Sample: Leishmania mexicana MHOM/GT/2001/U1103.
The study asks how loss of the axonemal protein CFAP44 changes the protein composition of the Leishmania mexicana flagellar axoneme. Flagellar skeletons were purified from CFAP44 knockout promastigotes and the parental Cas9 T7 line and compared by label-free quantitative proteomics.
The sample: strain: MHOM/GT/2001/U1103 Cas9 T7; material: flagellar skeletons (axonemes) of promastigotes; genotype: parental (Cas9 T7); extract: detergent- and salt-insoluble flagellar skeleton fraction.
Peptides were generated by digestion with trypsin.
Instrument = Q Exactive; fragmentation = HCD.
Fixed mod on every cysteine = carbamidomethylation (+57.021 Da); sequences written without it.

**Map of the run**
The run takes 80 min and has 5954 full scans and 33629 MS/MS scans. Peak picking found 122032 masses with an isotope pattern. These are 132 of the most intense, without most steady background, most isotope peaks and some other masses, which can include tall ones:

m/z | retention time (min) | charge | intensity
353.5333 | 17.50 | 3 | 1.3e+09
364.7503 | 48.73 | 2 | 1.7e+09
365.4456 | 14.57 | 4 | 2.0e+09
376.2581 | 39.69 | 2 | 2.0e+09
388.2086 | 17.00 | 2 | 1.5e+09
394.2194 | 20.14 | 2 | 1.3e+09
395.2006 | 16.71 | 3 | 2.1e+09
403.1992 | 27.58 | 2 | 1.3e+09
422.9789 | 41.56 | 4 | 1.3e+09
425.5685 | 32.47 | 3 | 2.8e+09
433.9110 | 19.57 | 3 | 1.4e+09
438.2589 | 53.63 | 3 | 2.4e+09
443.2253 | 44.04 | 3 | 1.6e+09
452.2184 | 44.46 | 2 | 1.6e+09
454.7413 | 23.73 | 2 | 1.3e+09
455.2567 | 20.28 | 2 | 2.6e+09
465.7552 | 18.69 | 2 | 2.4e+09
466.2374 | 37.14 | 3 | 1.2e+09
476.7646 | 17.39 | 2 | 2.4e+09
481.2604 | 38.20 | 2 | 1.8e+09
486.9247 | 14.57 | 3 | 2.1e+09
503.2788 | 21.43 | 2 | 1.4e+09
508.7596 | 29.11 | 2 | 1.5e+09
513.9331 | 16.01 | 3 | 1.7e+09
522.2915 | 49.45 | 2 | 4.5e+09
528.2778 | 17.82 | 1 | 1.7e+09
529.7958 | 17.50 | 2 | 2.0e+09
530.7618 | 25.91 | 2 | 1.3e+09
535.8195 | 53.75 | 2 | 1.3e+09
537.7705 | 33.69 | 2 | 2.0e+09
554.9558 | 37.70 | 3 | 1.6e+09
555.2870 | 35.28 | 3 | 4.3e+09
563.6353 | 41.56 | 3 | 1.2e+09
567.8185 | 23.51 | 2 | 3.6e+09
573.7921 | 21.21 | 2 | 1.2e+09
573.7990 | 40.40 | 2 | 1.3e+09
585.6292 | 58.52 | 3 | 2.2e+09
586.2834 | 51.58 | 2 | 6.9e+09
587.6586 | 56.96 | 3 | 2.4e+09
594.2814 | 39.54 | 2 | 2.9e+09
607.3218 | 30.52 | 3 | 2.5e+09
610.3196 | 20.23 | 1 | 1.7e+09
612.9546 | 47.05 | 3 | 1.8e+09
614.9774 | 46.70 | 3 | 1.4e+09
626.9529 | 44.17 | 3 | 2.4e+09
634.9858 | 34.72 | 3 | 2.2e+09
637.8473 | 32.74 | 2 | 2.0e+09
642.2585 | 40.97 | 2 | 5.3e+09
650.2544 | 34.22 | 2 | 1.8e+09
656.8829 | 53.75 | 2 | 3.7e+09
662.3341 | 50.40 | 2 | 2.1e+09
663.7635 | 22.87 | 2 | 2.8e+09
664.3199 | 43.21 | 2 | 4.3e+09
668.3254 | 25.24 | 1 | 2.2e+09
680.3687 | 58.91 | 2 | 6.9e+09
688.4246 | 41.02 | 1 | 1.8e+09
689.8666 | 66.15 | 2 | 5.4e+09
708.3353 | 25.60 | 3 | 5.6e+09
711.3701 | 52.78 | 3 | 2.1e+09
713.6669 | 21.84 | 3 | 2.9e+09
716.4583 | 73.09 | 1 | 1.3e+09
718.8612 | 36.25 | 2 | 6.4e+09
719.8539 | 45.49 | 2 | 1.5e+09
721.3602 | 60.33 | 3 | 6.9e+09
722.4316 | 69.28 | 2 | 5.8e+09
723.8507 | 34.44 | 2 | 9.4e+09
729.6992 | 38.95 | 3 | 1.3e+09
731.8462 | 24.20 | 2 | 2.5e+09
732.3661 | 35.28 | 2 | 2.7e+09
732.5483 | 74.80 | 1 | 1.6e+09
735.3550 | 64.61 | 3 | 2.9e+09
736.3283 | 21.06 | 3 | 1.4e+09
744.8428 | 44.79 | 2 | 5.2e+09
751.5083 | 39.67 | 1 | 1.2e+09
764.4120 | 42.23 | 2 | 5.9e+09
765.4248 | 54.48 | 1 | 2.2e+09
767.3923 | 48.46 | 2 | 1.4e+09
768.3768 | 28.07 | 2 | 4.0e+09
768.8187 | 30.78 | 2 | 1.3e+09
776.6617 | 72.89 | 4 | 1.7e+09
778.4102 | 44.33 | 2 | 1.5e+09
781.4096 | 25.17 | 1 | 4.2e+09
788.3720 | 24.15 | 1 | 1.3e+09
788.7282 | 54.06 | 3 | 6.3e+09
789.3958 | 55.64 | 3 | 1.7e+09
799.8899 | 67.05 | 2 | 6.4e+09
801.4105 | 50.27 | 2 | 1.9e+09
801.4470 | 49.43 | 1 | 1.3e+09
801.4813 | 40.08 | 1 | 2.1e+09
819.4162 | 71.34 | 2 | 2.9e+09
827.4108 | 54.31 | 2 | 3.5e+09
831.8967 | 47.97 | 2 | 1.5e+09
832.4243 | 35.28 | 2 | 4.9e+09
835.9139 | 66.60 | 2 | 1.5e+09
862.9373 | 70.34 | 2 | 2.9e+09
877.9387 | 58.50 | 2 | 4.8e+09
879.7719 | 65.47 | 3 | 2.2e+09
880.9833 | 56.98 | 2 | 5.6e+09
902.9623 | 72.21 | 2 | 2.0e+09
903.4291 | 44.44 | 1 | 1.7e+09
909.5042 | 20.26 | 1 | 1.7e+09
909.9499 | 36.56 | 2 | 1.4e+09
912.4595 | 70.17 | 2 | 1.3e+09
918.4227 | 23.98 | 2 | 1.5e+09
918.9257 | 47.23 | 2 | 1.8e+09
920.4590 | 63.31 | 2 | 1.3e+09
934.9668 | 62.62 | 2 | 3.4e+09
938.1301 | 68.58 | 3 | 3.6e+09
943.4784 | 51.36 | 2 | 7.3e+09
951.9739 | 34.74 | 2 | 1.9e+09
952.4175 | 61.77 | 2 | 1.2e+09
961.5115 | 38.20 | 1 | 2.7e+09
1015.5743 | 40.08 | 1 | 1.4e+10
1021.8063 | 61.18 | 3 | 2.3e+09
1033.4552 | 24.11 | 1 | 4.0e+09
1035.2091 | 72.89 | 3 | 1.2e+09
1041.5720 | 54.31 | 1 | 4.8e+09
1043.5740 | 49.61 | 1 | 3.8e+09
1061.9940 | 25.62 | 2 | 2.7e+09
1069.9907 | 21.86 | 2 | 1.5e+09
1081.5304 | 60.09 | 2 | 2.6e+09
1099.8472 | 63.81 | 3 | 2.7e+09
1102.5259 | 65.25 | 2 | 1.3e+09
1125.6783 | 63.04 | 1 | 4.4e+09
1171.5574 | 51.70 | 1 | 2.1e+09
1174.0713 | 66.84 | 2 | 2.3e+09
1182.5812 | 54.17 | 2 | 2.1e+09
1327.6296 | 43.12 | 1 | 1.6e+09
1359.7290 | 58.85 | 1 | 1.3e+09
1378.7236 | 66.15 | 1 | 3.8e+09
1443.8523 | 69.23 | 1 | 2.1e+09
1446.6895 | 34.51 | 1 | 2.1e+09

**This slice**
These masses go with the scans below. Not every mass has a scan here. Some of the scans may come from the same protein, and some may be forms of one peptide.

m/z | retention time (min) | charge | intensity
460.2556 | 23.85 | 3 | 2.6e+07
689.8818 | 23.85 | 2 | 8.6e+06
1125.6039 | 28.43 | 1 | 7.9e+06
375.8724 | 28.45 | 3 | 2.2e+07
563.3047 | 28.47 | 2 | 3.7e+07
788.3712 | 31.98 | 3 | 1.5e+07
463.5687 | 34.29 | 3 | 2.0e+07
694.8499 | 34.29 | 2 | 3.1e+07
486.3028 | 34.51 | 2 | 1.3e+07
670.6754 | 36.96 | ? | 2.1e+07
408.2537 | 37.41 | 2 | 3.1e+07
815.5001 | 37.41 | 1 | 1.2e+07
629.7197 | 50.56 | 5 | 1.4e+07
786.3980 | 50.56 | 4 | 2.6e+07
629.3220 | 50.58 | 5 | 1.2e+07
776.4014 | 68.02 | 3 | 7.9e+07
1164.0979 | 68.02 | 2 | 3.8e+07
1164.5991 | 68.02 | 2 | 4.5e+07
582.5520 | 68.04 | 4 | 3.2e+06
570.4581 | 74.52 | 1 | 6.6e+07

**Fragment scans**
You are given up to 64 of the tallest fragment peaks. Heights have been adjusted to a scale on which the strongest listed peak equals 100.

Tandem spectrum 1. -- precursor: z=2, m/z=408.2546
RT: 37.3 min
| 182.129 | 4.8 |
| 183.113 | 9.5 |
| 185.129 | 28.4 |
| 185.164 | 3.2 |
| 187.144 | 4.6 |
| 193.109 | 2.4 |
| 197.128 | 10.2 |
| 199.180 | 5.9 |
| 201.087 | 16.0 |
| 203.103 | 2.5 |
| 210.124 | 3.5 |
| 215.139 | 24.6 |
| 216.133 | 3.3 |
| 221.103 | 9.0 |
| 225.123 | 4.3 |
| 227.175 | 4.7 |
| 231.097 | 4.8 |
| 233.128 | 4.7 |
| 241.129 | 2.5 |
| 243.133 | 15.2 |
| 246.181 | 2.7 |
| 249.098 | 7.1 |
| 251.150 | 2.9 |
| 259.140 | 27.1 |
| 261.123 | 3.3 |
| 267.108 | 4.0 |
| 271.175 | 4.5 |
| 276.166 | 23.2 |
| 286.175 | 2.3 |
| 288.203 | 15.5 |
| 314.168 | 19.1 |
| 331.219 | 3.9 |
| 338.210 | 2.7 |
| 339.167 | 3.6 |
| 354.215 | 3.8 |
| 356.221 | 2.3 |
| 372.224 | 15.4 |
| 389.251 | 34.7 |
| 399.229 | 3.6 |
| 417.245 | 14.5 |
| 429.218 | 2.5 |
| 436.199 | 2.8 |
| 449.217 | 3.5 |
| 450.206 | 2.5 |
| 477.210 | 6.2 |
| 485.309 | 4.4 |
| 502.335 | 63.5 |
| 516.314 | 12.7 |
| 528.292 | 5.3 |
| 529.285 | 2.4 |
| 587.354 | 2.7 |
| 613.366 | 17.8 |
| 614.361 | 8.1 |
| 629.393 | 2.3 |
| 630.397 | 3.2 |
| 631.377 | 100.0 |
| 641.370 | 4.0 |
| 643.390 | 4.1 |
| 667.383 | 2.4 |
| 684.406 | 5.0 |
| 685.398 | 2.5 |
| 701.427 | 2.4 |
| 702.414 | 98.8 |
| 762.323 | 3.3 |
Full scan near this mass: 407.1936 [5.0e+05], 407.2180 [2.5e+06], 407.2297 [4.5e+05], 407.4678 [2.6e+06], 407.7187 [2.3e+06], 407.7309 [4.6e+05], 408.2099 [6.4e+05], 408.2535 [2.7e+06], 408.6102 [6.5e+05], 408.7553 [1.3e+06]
Annotated peaks: 185.129 -> b2; 187.144 -> internal LT-CO; 197.128 -> internal LT-H2O; 199.180 -> internal LL-CO; 201.087 -> internal AE; 215.139 -> internal LT; 225.123 -> internal EL-H2O; 227.175 -> internal LL; 243.133 -> internal EL; 259.140 -> y2-NH3; 276.166 -> y2; 286.175 -> a3; 314.168 -> b3; 372.224 -> y3-NH3; 389.251 -> y3; 485.309 -> y4-NH3; 502.335 -> y4; 613.366 -> y5-H2O; 631.377 -> y5; 684.406 -> y6-H2O; 702.414 -> y6
Plausible peptides:
- LAELLTR (99%)
From: Cilia- and flagella-associated protein 53 (LMXM_23_1450, E9AWH7)

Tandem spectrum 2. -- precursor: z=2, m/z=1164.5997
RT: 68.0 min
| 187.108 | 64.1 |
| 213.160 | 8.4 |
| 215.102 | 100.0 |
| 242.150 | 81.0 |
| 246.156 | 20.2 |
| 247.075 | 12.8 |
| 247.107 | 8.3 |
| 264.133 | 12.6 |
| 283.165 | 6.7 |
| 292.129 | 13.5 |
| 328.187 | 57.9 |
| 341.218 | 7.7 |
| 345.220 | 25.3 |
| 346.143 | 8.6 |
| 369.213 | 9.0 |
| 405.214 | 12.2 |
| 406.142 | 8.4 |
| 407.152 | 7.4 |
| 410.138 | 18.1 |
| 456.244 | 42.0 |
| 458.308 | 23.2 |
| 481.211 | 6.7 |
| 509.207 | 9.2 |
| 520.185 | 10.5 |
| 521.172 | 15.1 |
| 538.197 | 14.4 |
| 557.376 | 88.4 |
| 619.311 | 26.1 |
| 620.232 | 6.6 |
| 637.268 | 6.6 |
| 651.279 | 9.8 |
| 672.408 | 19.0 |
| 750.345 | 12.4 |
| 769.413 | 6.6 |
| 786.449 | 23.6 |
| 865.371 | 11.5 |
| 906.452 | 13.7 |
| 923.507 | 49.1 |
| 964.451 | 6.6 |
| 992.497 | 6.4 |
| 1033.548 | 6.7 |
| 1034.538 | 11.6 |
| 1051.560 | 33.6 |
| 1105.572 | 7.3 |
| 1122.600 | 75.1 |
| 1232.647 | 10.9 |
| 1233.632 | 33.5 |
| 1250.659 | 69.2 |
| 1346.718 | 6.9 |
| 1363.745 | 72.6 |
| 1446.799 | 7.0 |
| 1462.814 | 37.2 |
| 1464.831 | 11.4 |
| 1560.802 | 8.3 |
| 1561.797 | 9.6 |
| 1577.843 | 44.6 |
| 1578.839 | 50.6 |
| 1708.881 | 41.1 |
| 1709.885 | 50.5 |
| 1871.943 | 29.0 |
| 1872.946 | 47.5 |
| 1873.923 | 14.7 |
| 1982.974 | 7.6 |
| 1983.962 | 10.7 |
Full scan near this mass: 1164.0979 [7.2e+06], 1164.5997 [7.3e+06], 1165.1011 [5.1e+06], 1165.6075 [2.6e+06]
Annotated peaks: 187.108 -> a2; 213.160 -> internal VL; 215.102 -> b2; 242.150 -> internal LQ; 246.156 -> y2; 247.075 -> internal MD; 264.133 -> internal QY-CO; 292.129 -> internal QY; 328.187 -> b3; 341.218 -> internal VLQ; 345.220 -> y3; 346.143 -> internal MDV; 405.214 -> internal LQY; 410.138 -> internal YMD; 456.244 -> b4; 458.308 -> y4; 509.207 -> internal YMDV; 538.197 -> internal QYMD; 557.376 -> y5; 619.311 -> b5; 672.408 -> y6; 750.345 -> b6; 769.413 -> y7-NH3; 786.449 -> y7; 865.371 -> b7; 923.507 -> y8; 964.451 -> b8; 1033.548 -> y9-H2O; 1034.538 -> y9-NH3; 1051.560 -> y9; 1105.572 -> y10-NH3; 1122.600 -> y10; 1232.647 -> y11-H2O; 1233.632 -> y11-NH3; 1250.659 -> y11; 1346.718 -> y12-NH3; 1363.745 -> y12; 1462.814 -> y13; 1560.802 -> y14-NH3; 1561.797 -> y14-NH3 isotope; 1577.843 -> y14; 1578.839 -> y14 isotope; 1708.881 -> y15; 1709.885 -> y15 isotope; 1871.943 -> y16; 1872.946 -> y16 isotope; 1982.974 -> b17; 1983.962 -> b17 isotope
Plausible peptides:
- DVLQYMDVIQAQHNDVLVAR as its M+1 isotope (99%)
From: Cilia- and flagella-associated protein 53 (LMXM_23_1450, E9AWH7)

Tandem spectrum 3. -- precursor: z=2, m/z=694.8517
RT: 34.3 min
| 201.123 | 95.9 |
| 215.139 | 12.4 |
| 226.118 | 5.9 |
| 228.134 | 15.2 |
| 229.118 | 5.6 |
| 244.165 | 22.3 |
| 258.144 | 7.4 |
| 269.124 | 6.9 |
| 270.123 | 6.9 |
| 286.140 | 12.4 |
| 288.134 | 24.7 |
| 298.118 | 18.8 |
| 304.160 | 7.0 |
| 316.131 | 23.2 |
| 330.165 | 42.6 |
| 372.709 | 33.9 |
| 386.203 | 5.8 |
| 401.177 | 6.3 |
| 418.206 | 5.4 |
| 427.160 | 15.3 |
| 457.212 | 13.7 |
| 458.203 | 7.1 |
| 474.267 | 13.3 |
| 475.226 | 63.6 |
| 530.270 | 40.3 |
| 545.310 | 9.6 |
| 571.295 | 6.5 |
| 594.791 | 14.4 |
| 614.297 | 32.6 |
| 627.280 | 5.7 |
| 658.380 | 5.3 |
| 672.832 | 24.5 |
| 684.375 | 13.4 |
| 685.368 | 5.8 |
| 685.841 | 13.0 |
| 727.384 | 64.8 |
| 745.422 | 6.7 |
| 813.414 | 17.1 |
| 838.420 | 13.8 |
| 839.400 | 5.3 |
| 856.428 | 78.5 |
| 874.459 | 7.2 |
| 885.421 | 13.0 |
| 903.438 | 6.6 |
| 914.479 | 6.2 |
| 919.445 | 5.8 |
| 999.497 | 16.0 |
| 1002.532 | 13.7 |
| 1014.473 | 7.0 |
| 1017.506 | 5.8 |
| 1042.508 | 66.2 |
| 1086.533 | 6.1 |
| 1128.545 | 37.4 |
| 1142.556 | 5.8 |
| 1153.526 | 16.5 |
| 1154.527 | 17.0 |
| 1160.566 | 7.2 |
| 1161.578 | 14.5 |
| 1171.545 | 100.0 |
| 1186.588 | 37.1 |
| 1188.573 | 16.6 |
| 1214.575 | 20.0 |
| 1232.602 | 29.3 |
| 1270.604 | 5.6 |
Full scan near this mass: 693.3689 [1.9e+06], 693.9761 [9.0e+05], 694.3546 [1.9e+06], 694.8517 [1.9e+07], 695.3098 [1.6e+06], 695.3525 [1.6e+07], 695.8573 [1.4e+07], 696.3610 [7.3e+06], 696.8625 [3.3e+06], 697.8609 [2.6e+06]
Annotated peaks: 201.123 -> b2; 229.118 -> internal VE; 288.134 -> internal EW-CO; 298.118 -> internal EW-H2O; 304.160 -> y2; 316.131 -> internal EW; 330.165 -> b3; 372.709 -> y6 2+; 401.177 -> y3-NH3; 418.206 -> y3; 457.212 -> y4-H2O; 458.203 -> y4-NH3; 475.226 -> y4; 530.270 -> y8 2+; 594.791 -> y9 2+; 614.297 -> y5-NH3; 627.280 -> b5-H2O; 685.841 -> p-H2O 2+; 727.384 -> y6-NH3; 856.428 -> y7-NH3; 914.479 -> b7; 1042.508 -> y8-NH3; 1171.545 -> y9-NH3; 1186.588 -> a10; 1188.573 -> y9; 1214.575 -> b10; 1270.604 -> y10-NH3
Plausible peptides:
- TVEWELRGNER (99%)
From: Cilia- and flagella-associated protein 53 (LMXM_23_1450, E9AWH7)

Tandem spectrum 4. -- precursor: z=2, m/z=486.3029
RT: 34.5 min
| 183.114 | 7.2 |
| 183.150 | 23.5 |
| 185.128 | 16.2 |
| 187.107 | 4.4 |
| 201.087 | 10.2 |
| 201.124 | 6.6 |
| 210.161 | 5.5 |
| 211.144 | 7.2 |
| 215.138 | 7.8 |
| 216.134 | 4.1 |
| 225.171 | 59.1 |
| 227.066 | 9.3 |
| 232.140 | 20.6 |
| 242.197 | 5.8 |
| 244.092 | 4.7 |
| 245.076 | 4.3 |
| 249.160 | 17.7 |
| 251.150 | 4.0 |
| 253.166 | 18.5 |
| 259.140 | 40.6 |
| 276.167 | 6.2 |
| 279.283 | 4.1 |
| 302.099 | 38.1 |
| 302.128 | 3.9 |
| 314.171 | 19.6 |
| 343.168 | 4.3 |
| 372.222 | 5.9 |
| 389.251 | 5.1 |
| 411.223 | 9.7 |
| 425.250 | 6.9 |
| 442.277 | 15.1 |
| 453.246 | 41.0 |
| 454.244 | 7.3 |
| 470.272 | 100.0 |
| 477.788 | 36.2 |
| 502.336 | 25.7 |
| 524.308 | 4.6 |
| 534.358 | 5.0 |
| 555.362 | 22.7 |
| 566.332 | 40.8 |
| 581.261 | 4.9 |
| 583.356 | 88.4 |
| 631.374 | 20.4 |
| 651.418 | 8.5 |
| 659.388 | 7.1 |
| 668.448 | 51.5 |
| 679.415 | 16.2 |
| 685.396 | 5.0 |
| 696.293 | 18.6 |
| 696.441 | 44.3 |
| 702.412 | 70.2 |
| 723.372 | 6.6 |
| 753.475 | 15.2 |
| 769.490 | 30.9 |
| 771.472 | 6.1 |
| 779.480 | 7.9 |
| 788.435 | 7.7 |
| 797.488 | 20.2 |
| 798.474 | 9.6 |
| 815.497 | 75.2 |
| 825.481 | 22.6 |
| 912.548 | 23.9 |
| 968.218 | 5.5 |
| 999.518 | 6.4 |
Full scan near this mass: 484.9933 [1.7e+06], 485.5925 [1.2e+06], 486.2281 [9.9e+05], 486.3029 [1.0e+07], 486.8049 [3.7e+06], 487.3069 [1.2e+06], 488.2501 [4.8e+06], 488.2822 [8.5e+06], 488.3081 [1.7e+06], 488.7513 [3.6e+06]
Relative to scan 1, the neutral mass is about 156.10 Da heavier. The peaks in common include that scan's y2, y3, y4, y5 and y6. Moved by the same mass: scan 1's b3 to 470.272 (b4 here).
Annotated peaks: 185.128 -> internal LA; 201.087 -> internal AE; 215.138 -> internal LT; 242.197 -> a2; 253.166 -> b2-NH3; 259.140 -> y2-NH3; 276.167 -> y2; 314.171 -> internal LAE; 372.222 -> y3-NH3; 389.251 -> y3; 442.277 -> a4; 453.246 -> b4-NH3; 470.272 -> b4; 477.788 -> p-NH3 2+; 502.336 -> y4; 555.362 -> a5; 566.332 -> b5-NH3; 583.356 -> b5; 631.374 -> y5; 668.448 -> a6; 679.415 -> b6-NH3; 685.396 -> y6-NH3; 696.441 -> b6; 702.412 -> y6; 769.490 -> a7; 779.480 -> b7-H2O; 797.488 -> b7; 798.474 -> y7-NH3; 815.497 -> y7
Plausible peptides:
- RLAELLTR (99%)
From: Cilia- and flagella-associated protein 53 (LMXM_23_1450, E9AWH7)

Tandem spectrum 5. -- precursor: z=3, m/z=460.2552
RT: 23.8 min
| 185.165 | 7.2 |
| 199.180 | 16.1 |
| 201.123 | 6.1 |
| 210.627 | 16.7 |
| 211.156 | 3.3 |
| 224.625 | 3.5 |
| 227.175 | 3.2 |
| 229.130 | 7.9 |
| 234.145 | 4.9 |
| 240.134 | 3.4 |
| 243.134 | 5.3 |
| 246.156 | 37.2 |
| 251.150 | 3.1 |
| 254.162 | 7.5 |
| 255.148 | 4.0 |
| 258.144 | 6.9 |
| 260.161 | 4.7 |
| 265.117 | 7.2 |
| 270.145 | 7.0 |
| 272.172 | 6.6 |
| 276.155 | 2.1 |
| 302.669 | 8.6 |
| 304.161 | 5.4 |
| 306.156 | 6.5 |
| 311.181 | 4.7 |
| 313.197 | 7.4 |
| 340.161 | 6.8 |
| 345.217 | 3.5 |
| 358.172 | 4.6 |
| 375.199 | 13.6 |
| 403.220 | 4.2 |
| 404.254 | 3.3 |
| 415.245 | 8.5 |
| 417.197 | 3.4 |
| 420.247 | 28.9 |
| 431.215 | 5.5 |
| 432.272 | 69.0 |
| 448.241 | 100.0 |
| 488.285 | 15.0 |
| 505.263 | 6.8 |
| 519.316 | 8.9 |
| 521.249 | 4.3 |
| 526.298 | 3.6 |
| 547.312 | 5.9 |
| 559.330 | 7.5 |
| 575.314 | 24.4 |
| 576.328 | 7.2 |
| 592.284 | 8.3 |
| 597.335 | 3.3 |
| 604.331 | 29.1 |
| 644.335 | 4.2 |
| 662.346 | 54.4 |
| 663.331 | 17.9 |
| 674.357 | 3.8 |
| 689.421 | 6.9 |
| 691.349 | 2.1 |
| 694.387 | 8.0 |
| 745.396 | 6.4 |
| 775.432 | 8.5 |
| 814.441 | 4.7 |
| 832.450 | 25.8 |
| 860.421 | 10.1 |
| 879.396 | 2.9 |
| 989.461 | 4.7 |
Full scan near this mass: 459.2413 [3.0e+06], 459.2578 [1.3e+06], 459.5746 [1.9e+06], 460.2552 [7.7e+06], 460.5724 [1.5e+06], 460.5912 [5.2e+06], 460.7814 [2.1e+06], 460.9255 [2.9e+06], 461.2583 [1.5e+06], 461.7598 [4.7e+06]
Annotated peaks: 201.123 -> internal LS; 224.625 -> b4 2+; 229.130 -> y2-NH3; 240.134 -> internal GLS-H2O; 243.134 -> internal IE; 246.156 -> y2; 254.162 -> b2; 258.144 -> internal GLS; 302.669 -> b6 2+; 311.181 -> b3; 358.172 -> y3-NH3; 375.199 -> y3; 417.197 -> internal SSIE; 420.247 -> a4; 431.215 -> b4-NH3; 448.241 -> b4; 488.285 -> y4; 519.316 -> a5; 547.312 -> b5; 575.314 -> y5; 604.331 -> b6; 644.335 -> y6-H2O; 662.346 -> y6; 775.432 -> y7; 814.441 -> y8-H2O; 832.450 -> y8
Plausible peptides:
- PRGHVGLSSIEAR (99%)
From: Cilia- and flagella-associated protein 53 (LMXM_23_1450, E9AWH7)

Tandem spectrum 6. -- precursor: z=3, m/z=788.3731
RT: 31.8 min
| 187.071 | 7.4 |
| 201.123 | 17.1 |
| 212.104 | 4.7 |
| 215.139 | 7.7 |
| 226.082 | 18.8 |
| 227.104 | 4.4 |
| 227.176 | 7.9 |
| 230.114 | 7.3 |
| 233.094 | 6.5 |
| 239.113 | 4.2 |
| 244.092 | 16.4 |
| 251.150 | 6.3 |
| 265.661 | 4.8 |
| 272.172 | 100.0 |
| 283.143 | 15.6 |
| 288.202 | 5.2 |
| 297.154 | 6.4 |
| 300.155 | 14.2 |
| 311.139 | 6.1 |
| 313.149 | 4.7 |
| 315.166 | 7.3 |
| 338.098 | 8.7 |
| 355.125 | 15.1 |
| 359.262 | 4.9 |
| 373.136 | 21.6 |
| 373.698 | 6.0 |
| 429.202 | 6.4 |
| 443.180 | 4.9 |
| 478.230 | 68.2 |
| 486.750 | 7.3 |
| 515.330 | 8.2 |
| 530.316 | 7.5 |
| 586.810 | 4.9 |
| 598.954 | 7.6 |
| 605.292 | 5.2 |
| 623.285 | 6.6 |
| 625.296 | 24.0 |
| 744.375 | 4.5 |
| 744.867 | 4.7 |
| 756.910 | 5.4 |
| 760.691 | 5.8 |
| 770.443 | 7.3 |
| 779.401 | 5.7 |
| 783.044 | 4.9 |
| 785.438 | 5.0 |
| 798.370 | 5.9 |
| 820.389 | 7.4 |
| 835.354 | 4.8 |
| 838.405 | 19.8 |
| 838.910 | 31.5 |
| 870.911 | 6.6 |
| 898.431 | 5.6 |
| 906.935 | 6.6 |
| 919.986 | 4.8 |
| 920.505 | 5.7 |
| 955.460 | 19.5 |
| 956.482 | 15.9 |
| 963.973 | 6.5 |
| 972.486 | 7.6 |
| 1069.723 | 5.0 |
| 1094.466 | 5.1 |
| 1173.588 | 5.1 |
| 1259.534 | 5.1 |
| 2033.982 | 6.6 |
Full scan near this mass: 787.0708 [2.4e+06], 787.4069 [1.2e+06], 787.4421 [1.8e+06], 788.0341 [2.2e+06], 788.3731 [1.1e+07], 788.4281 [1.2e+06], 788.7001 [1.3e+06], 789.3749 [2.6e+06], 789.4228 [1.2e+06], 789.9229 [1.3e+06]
Annotated peaks: 226.082 -> b2-H2O; 244.092 -> b2; 265.661 -> y4 2+; 355.125 -> b3-H2O; 373.136 -> b3; 373.698 -> y6 2+; 443.180 -> internal PETD; 478.230 -> y8-NH3 2+; 486.750 -> y8 2+; 530.316 -> y4; 586.810 -> y10 2+; 623.285 -> b5; 955.460 -> y8-NH3; 972.486 -> y8; 1094.466 -> b19 2+
Plausible peptides:
- ENELHTSM(+15.99)MTSLPETDAQRR as its M+1 isotope (40%)
- ENELHTSMM(+15.99)TSLPETDAQRR as its M+1 isotope (40%)
Localization is not certain.
From: Cilia- and flagella-associated protein 53 (LMXM_23_1450, E9AWH7), if the peptide is right

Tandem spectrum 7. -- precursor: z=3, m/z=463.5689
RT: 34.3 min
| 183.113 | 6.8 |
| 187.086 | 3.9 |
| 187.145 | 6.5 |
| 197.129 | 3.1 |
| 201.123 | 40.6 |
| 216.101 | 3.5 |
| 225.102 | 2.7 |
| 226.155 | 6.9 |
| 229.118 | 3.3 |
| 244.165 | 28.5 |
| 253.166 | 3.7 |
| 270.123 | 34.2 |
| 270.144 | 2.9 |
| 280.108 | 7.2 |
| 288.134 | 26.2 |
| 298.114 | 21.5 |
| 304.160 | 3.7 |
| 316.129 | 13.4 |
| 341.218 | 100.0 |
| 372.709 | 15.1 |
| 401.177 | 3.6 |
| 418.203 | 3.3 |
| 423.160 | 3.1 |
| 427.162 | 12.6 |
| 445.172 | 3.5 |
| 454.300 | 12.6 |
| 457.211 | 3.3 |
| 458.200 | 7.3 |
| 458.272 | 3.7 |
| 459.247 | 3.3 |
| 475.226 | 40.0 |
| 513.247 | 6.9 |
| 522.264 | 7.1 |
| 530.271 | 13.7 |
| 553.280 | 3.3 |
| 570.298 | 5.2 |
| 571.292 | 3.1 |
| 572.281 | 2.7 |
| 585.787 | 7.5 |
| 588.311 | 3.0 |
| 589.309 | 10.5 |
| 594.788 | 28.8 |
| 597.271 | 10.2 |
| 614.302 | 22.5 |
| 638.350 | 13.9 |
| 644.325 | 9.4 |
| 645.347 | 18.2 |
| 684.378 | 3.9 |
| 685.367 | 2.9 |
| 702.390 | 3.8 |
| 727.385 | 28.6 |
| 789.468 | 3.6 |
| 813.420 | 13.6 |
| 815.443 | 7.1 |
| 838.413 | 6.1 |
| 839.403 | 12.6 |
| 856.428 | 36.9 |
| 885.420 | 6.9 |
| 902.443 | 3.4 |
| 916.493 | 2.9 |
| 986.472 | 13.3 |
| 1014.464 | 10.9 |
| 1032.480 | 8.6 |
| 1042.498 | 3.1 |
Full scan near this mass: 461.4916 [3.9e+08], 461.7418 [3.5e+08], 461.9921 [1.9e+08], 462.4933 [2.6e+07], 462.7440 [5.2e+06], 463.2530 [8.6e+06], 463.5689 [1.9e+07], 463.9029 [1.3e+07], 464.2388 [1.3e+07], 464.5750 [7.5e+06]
The same neutral mass as scan 3, in a different charge state and at about the same time. Shared peaks include scan 3's b2, y2, y3, y4, y6 2+, y8 2+ and y9 2+.
Annotated peaks: 183.113 -> b2-H2O; 201.123 -> b2; 304.160 -> y2; 372.709 -> y6 2+; 401.177 -> y3-NH3; 418.203 -> y3; 427.162 -> internal EWE-H2O; 445.172 -> internal EWE; 457.211 -> y4-H2O; 458.200 -> y4-NH3; 475.226 -> y4; 530.271 -> y8 2+; 585.787 -> y9-H2O 2+; 594.788 -> y9 2+; 614.302 -> y5-NH3; 644.325 -> y10 2+; 727.385 -> y6-NH3; 856.428 -> y7-NH3; 1042.498 -> y8-NH3
Plausible peptides:
- TVEWELRGNER (99%)
From: Cilia- and flagella-associated protein 53 (LMXM_23_1450, E9AWH7)

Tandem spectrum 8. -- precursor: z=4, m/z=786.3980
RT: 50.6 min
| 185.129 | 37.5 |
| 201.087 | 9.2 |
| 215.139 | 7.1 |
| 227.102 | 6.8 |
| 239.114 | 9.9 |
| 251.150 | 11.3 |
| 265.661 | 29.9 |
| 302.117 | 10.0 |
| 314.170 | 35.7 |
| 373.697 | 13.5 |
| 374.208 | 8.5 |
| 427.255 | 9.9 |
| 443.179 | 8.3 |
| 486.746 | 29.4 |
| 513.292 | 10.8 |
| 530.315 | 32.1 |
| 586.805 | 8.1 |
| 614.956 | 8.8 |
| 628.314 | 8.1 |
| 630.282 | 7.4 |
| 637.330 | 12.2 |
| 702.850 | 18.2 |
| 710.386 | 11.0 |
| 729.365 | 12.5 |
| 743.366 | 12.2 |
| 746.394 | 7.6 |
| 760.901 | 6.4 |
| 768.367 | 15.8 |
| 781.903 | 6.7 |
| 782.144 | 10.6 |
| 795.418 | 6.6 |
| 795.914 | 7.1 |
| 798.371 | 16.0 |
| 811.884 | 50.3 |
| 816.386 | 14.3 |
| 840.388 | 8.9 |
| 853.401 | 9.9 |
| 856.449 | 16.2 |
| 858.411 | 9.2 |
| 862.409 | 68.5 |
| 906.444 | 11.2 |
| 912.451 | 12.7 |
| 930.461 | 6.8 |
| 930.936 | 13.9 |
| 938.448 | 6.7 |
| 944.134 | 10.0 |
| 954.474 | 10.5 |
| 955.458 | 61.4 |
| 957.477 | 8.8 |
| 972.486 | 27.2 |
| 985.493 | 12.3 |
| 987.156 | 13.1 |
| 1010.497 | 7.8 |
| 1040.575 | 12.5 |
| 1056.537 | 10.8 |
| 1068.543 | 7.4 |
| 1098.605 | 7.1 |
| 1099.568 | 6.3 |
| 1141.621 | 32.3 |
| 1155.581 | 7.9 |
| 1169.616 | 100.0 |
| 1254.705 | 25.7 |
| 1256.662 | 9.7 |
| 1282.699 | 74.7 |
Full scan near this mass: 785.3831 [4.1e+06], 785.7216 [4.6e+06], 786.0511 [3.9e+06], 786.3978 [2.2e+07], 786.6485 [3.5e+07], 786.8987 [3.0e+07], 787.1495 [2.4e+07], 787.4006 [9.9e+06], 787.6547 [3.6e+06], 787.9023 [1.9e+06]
Annotated peaks: 185.129 -> b2; 201.087 -> internal AE; 215.139 -> internal LT; 227.102 -> internal PE; 239.114 -> internal HT; 251.150 -> internal LH; 265.661 -> y4 2+; 314.170 -> b3; 373.697 -> y6 2+; 427.255 -> b4; 443.179 -> internal PETD; 486.746 -> y8 2+; 513.292 -> y4-NH3; 530.315 -> y4; 586.805 -> y10 2+; 628.314 -> y5-NH3; 637.330 -> y11 2+; 702.850 -> y12 2+; 710.386 -> b12 2+; 729.365 -> y6-NH3; 746.394 -> y6; 760.901 -> b13 2+; 768.367 -> y13 2+; 782.144 -> p-NH3 4+; 795.418 -> b14-H2O 2+; 795.914 -> b14-NH3 2+; 811.884 -> y14 2+; 853.401 -> y15-H2O 2+; 858.411 -> y7-NH3; 862.409 -> y15 2+; 930.936 -> y16 2+; 954.474 -> y8-H2O; 955.458 -> y8-NH3; 972.486 -> y8; 1010.497 -> y26 3+; 1040.575 -> b9; 1068.543 -> y9-NH3; 1141.621 -> a10; 1155.581 -> y10-NH3; 1169.616 -> b10; 1254.705 -> a11; 1282.699 -> b11
Plausible peptides:
- LAELLTRENELHTSMMTSLPETDAQRR (99%)
From: Cilia- and flagella-associated protein 53 (LMXM_23_1450, E9AWH7)

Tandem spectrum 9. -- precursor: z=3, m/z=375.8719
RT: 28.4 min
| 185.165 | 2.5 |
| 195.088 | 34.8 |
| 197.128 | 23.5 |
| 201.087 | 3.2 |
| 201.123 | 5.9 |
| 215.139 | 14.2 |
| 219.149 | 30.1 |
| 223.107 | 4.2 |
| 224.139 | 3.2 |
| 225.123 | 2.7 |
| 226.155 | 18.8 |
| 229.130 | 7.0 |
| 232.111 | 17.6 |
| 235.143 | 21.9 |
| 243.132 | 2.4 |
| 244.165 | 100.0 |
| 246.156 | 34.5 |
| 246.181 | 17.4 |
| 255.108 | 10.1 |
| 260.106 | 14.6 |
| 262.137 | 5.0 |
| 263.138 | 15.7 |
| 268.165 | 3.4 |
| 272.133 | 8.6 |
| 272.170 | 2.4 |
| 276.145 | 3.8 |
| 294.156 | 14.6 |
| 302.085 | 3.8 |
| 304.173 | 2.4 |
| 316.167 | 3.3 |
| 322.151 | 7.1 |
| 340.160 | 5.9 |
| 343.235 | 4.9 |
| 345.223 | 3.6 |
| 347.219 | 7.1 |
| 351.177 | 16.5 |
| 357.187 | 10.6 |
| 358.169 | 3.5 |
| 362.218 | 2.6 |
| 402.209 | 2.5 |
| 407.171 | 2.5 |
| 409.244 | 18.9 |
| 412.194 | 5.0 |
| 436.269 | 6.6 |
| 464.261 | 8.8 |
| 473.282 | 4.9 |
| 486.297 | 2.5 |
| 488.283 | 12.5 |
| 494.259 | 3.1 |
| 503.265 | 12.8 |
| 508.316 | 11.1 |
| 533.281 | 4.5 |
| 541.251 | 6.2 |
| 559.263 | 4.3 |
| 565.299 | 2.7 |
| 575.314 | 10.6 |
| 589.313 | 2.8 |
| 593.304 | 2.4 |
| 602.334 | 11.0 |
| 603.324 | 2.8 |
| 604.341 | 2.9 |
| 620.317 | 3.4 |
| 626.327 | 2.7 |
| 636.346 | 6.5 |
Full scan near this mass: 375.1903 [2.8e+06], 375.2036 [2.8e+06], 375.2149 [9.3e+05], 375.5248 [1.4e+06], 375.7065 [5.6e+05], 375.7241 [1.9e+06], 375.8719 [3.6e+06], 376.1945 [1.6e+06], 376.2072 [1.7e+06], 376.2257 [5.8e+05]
Compared with scan 5, the neutral mass is about 253.15 Da lighter. The peaks in common include scan 5's y2, y4 and y5. Shifted by that mass: scan 5's b4 to 195.088 (b2 here), b5 to 294.156 (b3 here), b6 to 351.177 (b4 here).
Annotated peaks: 195.088 -> b2; 229.130 -> y2-NH3; 246.156 -> y2; 294.156 -> b3; 351.177 -> b4; 357.187 -> y3-H2O; 358.169 -> y3-NH3; 436.269 -> a5; 464.261 -> b5; 488.283 -> y4; 533.281 -> b6-H2O; 575.314 -> y5; 620.317 -> b7-H2O
Plausible peptides:
- GHVGLSSIEAR (99%)
From: Cilia- and flagella-associated protein 53 (LMXM_23_1450, E9AWH7)

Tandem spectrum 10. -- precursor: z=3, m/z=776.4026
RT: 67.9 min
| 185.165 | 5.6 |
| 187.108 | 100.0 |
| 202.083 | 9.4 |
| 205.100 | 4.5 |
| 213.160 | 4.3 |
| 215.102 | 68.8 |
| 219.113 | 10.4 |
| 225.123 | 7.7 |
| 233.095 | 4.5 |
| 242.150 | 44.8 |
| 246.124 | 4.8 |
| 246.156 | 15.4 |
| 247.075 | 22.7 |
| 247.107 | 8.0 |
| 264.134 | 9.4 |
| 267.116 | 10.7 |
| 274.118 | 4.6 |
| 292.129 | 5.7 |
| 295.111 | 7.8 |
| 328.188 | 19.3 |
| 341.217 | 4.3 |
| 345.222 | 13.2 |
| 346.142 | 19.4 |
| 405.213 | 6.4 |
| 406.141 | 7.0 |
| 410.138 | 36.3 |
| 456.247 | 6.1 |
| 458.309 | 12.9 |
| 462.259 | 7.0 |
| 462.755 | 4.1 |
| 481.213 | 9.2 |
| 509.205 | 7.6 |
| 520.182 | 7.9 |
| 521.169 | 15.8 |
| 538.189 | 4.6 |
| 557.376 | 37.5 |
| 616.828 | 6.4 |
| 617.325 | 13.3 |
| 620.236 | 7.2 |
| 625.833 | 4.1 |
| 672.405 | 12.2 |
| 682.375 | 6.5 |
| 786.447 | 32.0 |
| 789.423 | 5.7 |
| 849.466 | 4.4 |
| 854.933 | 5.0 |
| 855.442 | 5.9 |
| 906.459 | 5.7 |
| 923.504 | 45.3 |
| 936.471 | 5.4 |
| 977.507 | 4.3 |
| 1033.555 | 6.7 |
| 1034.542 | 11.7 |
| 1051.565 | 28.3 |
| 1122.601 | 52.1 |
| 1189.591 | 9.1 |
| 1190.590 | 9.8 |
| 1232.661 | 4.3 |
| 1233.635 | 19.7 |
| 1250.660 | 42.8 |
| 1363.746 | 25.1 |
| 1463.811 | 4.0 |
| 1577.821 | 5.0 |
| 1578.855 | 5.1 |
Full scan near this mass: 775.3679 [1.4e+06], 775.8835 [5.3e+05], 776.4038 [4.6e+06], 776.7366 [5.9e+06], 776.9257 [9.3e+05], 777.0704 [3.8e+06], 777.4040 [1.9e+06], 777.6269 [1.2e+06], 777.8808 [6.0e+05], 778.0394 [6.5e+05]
Annotated peaks: 185.165 -> internal VL-CO; 187.108 -> a2; 213.160 -> internal VL; 215.102 -> b2; 242.150 -> internal LQ; 246.156 -> y2; 247.075 -> internal MD; 264.134 -> internal QY-CO; 267.116 -> internal YM-CO; 292.129 -> internal QY; 295.111 -> internal YM; 328.188 -> b3; 341.217 -> internal VLQ; 345.222 -> y3; 346.142 -> internal MDV; 405.213 -> internal LQY; 410.138 -> internal YMD; 456.247 -> b4; 458.309 -> y4; 462.259 -> y8 2+; 509.205 -> internal YMDV; 557.376 -> y5; 616.828 -> y11-H2O 2+; 617.325 -> y11-NH3 2+; 625.833 -> y11 2+; 672.405 -> y6; 682.375 -> y12 2+; 786.447 -> y7; 789.423 -> y14 2+; 923.504 -> y8; 936.471 -> y16 2+; 1033.555 -> y9-H2O; 1034.542 -> y9-NH3; 1051.565 -> y9; 1122.601 -> y10; 1233.635 -> y11-NH3; 1250.660 -> y11; 1363.746 -> y12
Plausible peptides:
- DVLQYMDVIQAQHNDVLVAR (99%)
From: Cilia- and flagella-associated protein 53 (LMXM_23_1450, E9AWH7)

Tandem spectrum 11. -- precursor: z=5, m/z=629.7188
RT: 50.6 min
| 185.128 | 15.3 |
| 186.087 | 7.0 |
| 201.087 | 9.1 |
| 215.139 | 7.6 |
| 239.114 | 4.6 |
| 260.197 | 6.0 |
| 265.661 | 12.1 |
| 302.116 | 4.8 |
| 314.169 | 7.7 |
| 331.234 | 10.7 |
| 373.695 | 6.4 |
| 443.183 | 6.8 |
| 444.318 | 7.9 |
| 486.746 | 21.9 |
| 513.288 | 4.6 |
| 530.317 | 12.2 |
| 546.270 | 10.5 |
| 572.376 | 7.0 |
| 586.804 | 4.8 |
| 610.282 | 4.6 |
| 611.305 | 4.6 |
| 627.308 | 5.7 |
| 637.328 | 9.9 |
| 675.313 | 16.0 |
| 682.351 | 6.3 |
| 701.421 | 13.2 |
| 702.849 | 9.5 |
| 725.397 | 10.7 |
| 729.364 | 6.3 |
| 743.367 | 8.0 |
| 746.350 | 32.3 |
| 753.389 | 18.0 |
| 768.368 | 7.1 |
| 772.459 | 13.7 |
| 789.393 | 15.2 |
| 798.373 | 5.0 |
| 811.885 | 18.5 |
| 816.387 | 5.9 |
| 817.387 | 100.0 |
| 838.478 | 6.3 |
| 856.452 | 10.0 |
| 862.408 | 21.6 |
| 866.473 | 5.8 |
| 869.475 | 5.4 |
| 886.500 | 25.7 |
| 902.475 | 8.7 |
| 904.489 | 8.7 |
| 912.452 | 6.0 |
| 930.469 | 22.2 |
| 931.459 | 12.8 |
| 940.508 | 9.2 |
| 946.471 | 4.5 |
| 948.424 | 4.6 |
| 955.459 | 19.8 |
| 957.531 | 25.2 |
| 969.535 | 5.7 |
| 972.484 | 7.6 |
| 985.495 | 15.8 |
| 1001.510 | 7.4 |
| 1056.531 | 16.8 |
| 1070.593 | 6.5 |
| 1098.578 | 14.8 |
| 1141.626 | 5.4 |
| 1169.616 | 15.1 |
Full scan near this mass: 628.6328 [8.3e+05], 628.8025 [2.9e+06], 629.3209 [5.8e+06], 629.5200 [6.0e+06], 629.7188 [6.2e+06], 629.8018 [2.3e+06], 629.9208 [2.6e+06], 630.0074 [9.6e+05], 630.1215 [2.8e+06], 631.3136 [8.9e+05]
Annotated peaks: 185.128 -> b2; 265.661 -> y4 2+; 314.169 -> b3; 373.695 -> y6 2+; 486.746 -> y8 2+; 513.288 -> y4-NH3; 530.317 -> y4; 586.804 -> y10 2+; 637.328 -> y11 2+; 702.849 -> y12 2+; 729.364 -> y6-NH3; 768.368 -> y13 2+; 811.885 -> y14 2+; 862.408 -> y15 2+; 955.459 -> y8-NH3; 972.484 -> y8; 1141.626 -> a10; 1169.616 -> b10
Plausible peptides:
- LAELLTRENELHTSMMTSLPETDAQRR as its M+2 isotope (90%)
From: Cilia- and flagella-associated protein 53 (LMXM_23_1450, E9AWH7)

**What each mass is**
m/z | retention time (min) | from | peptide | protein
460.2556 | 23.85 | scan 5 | PRGHVGLSSIEAR | Cilia- and flagella-associated protein 53 (E9AWH7)
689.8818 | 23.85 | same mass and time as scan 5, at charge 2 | PRGHVGLSSIEAR | Cilia- and flagella-associated protein 53 (E9AWH7)
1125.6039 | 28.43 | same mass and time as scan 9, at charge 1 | GHVGLSSIEAR | Cilia- and flagella-associated protein 53 (E9AWH7)
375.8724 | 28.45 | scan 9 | GHVGLSSIEAR | Cilia- and flagella-associated protein 53 (E9AWH7)
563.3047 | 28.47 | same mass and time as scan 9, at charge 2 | GHVGLSSIEAR | Cilia- and flagella-associated protein 53 (E9AWH7)
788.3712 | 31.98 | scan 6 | ENELHTSM(+15.99)MTSLPETDAQRR as its M+1 isotope (only a guess) | Cilia- and flagella-associated protein 53 (E9AWH7), if the peptide is right
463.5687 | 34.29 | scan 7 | TVEWELRGNER | Cilia- and flagella-associated protein 53 (E9AWH7)
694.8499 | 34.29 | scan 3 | TVEWELRGNER | Cilia- and flagella-associated protein 53 (E9AWH7)
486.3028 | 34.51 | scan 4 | RLAELLTR | Cilia- and flagella-associated protein 53 (E9AWH7)
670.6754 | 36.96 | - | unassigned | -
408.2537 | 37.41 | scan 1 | LAELLTR | Cilia- and flagella-associated protein 53 (E9AWH7)
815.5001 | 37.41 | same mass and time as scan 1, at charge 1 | LAELLTR | Cilia- and flagella-associated protein 53 (E9AWH7)
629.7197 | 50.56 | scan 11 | LAELLTRENELHTSMMTSLPETDAQRR as its M+2 isotope | Cilia- and flagella-associated protein 53 (E9AWH7)
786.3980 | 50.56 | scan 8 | LAELLTRENELHTSMMTSLPETDAQRR | Cilia- and flagella-associated protein 53 (E9AWH7)
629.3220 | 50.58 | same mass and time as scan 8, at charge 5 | LAELLTRENELHTSMMTSLPETDAQRR | Cilia- and flagella-associated protein 53 (E9AWH7)
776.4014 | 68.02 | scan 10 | DVLQYMDVIQAQHNDVLVAR | Cilia- and flagella-associated protein 53 (E9AWH7)
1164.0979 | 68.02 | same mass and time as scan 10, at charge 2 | DVLQYMDVIQAQHNDVLVAR | Cilia- and flagella-associated protein 53 (E9AWH7)
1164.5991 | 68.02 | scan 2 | DVLQYMDVIQAQHNDVLVAR as its M+1 isotope | Cilia- and flagella-associated protein 53 (E9AWH7)
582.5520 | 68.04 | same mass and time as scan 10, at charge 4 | DVLQYMDVIQAQHNDVLVAR | Cilia- and flagella-associated protein 53 (E9AWH7)
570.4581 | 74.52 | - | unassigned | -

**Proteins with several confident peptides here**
- Scans 1, 2, 3, 4, 5, 7, 8, 9, 10 and 11: 7 peptides of Cilia- and flagella-associated protein 53 (LMXM_23_1450, E9AWH7). These scans cover residues 2-14, 37-47, 52-71 and 74-101 of its 490 residues. Scan 6 may belong here too.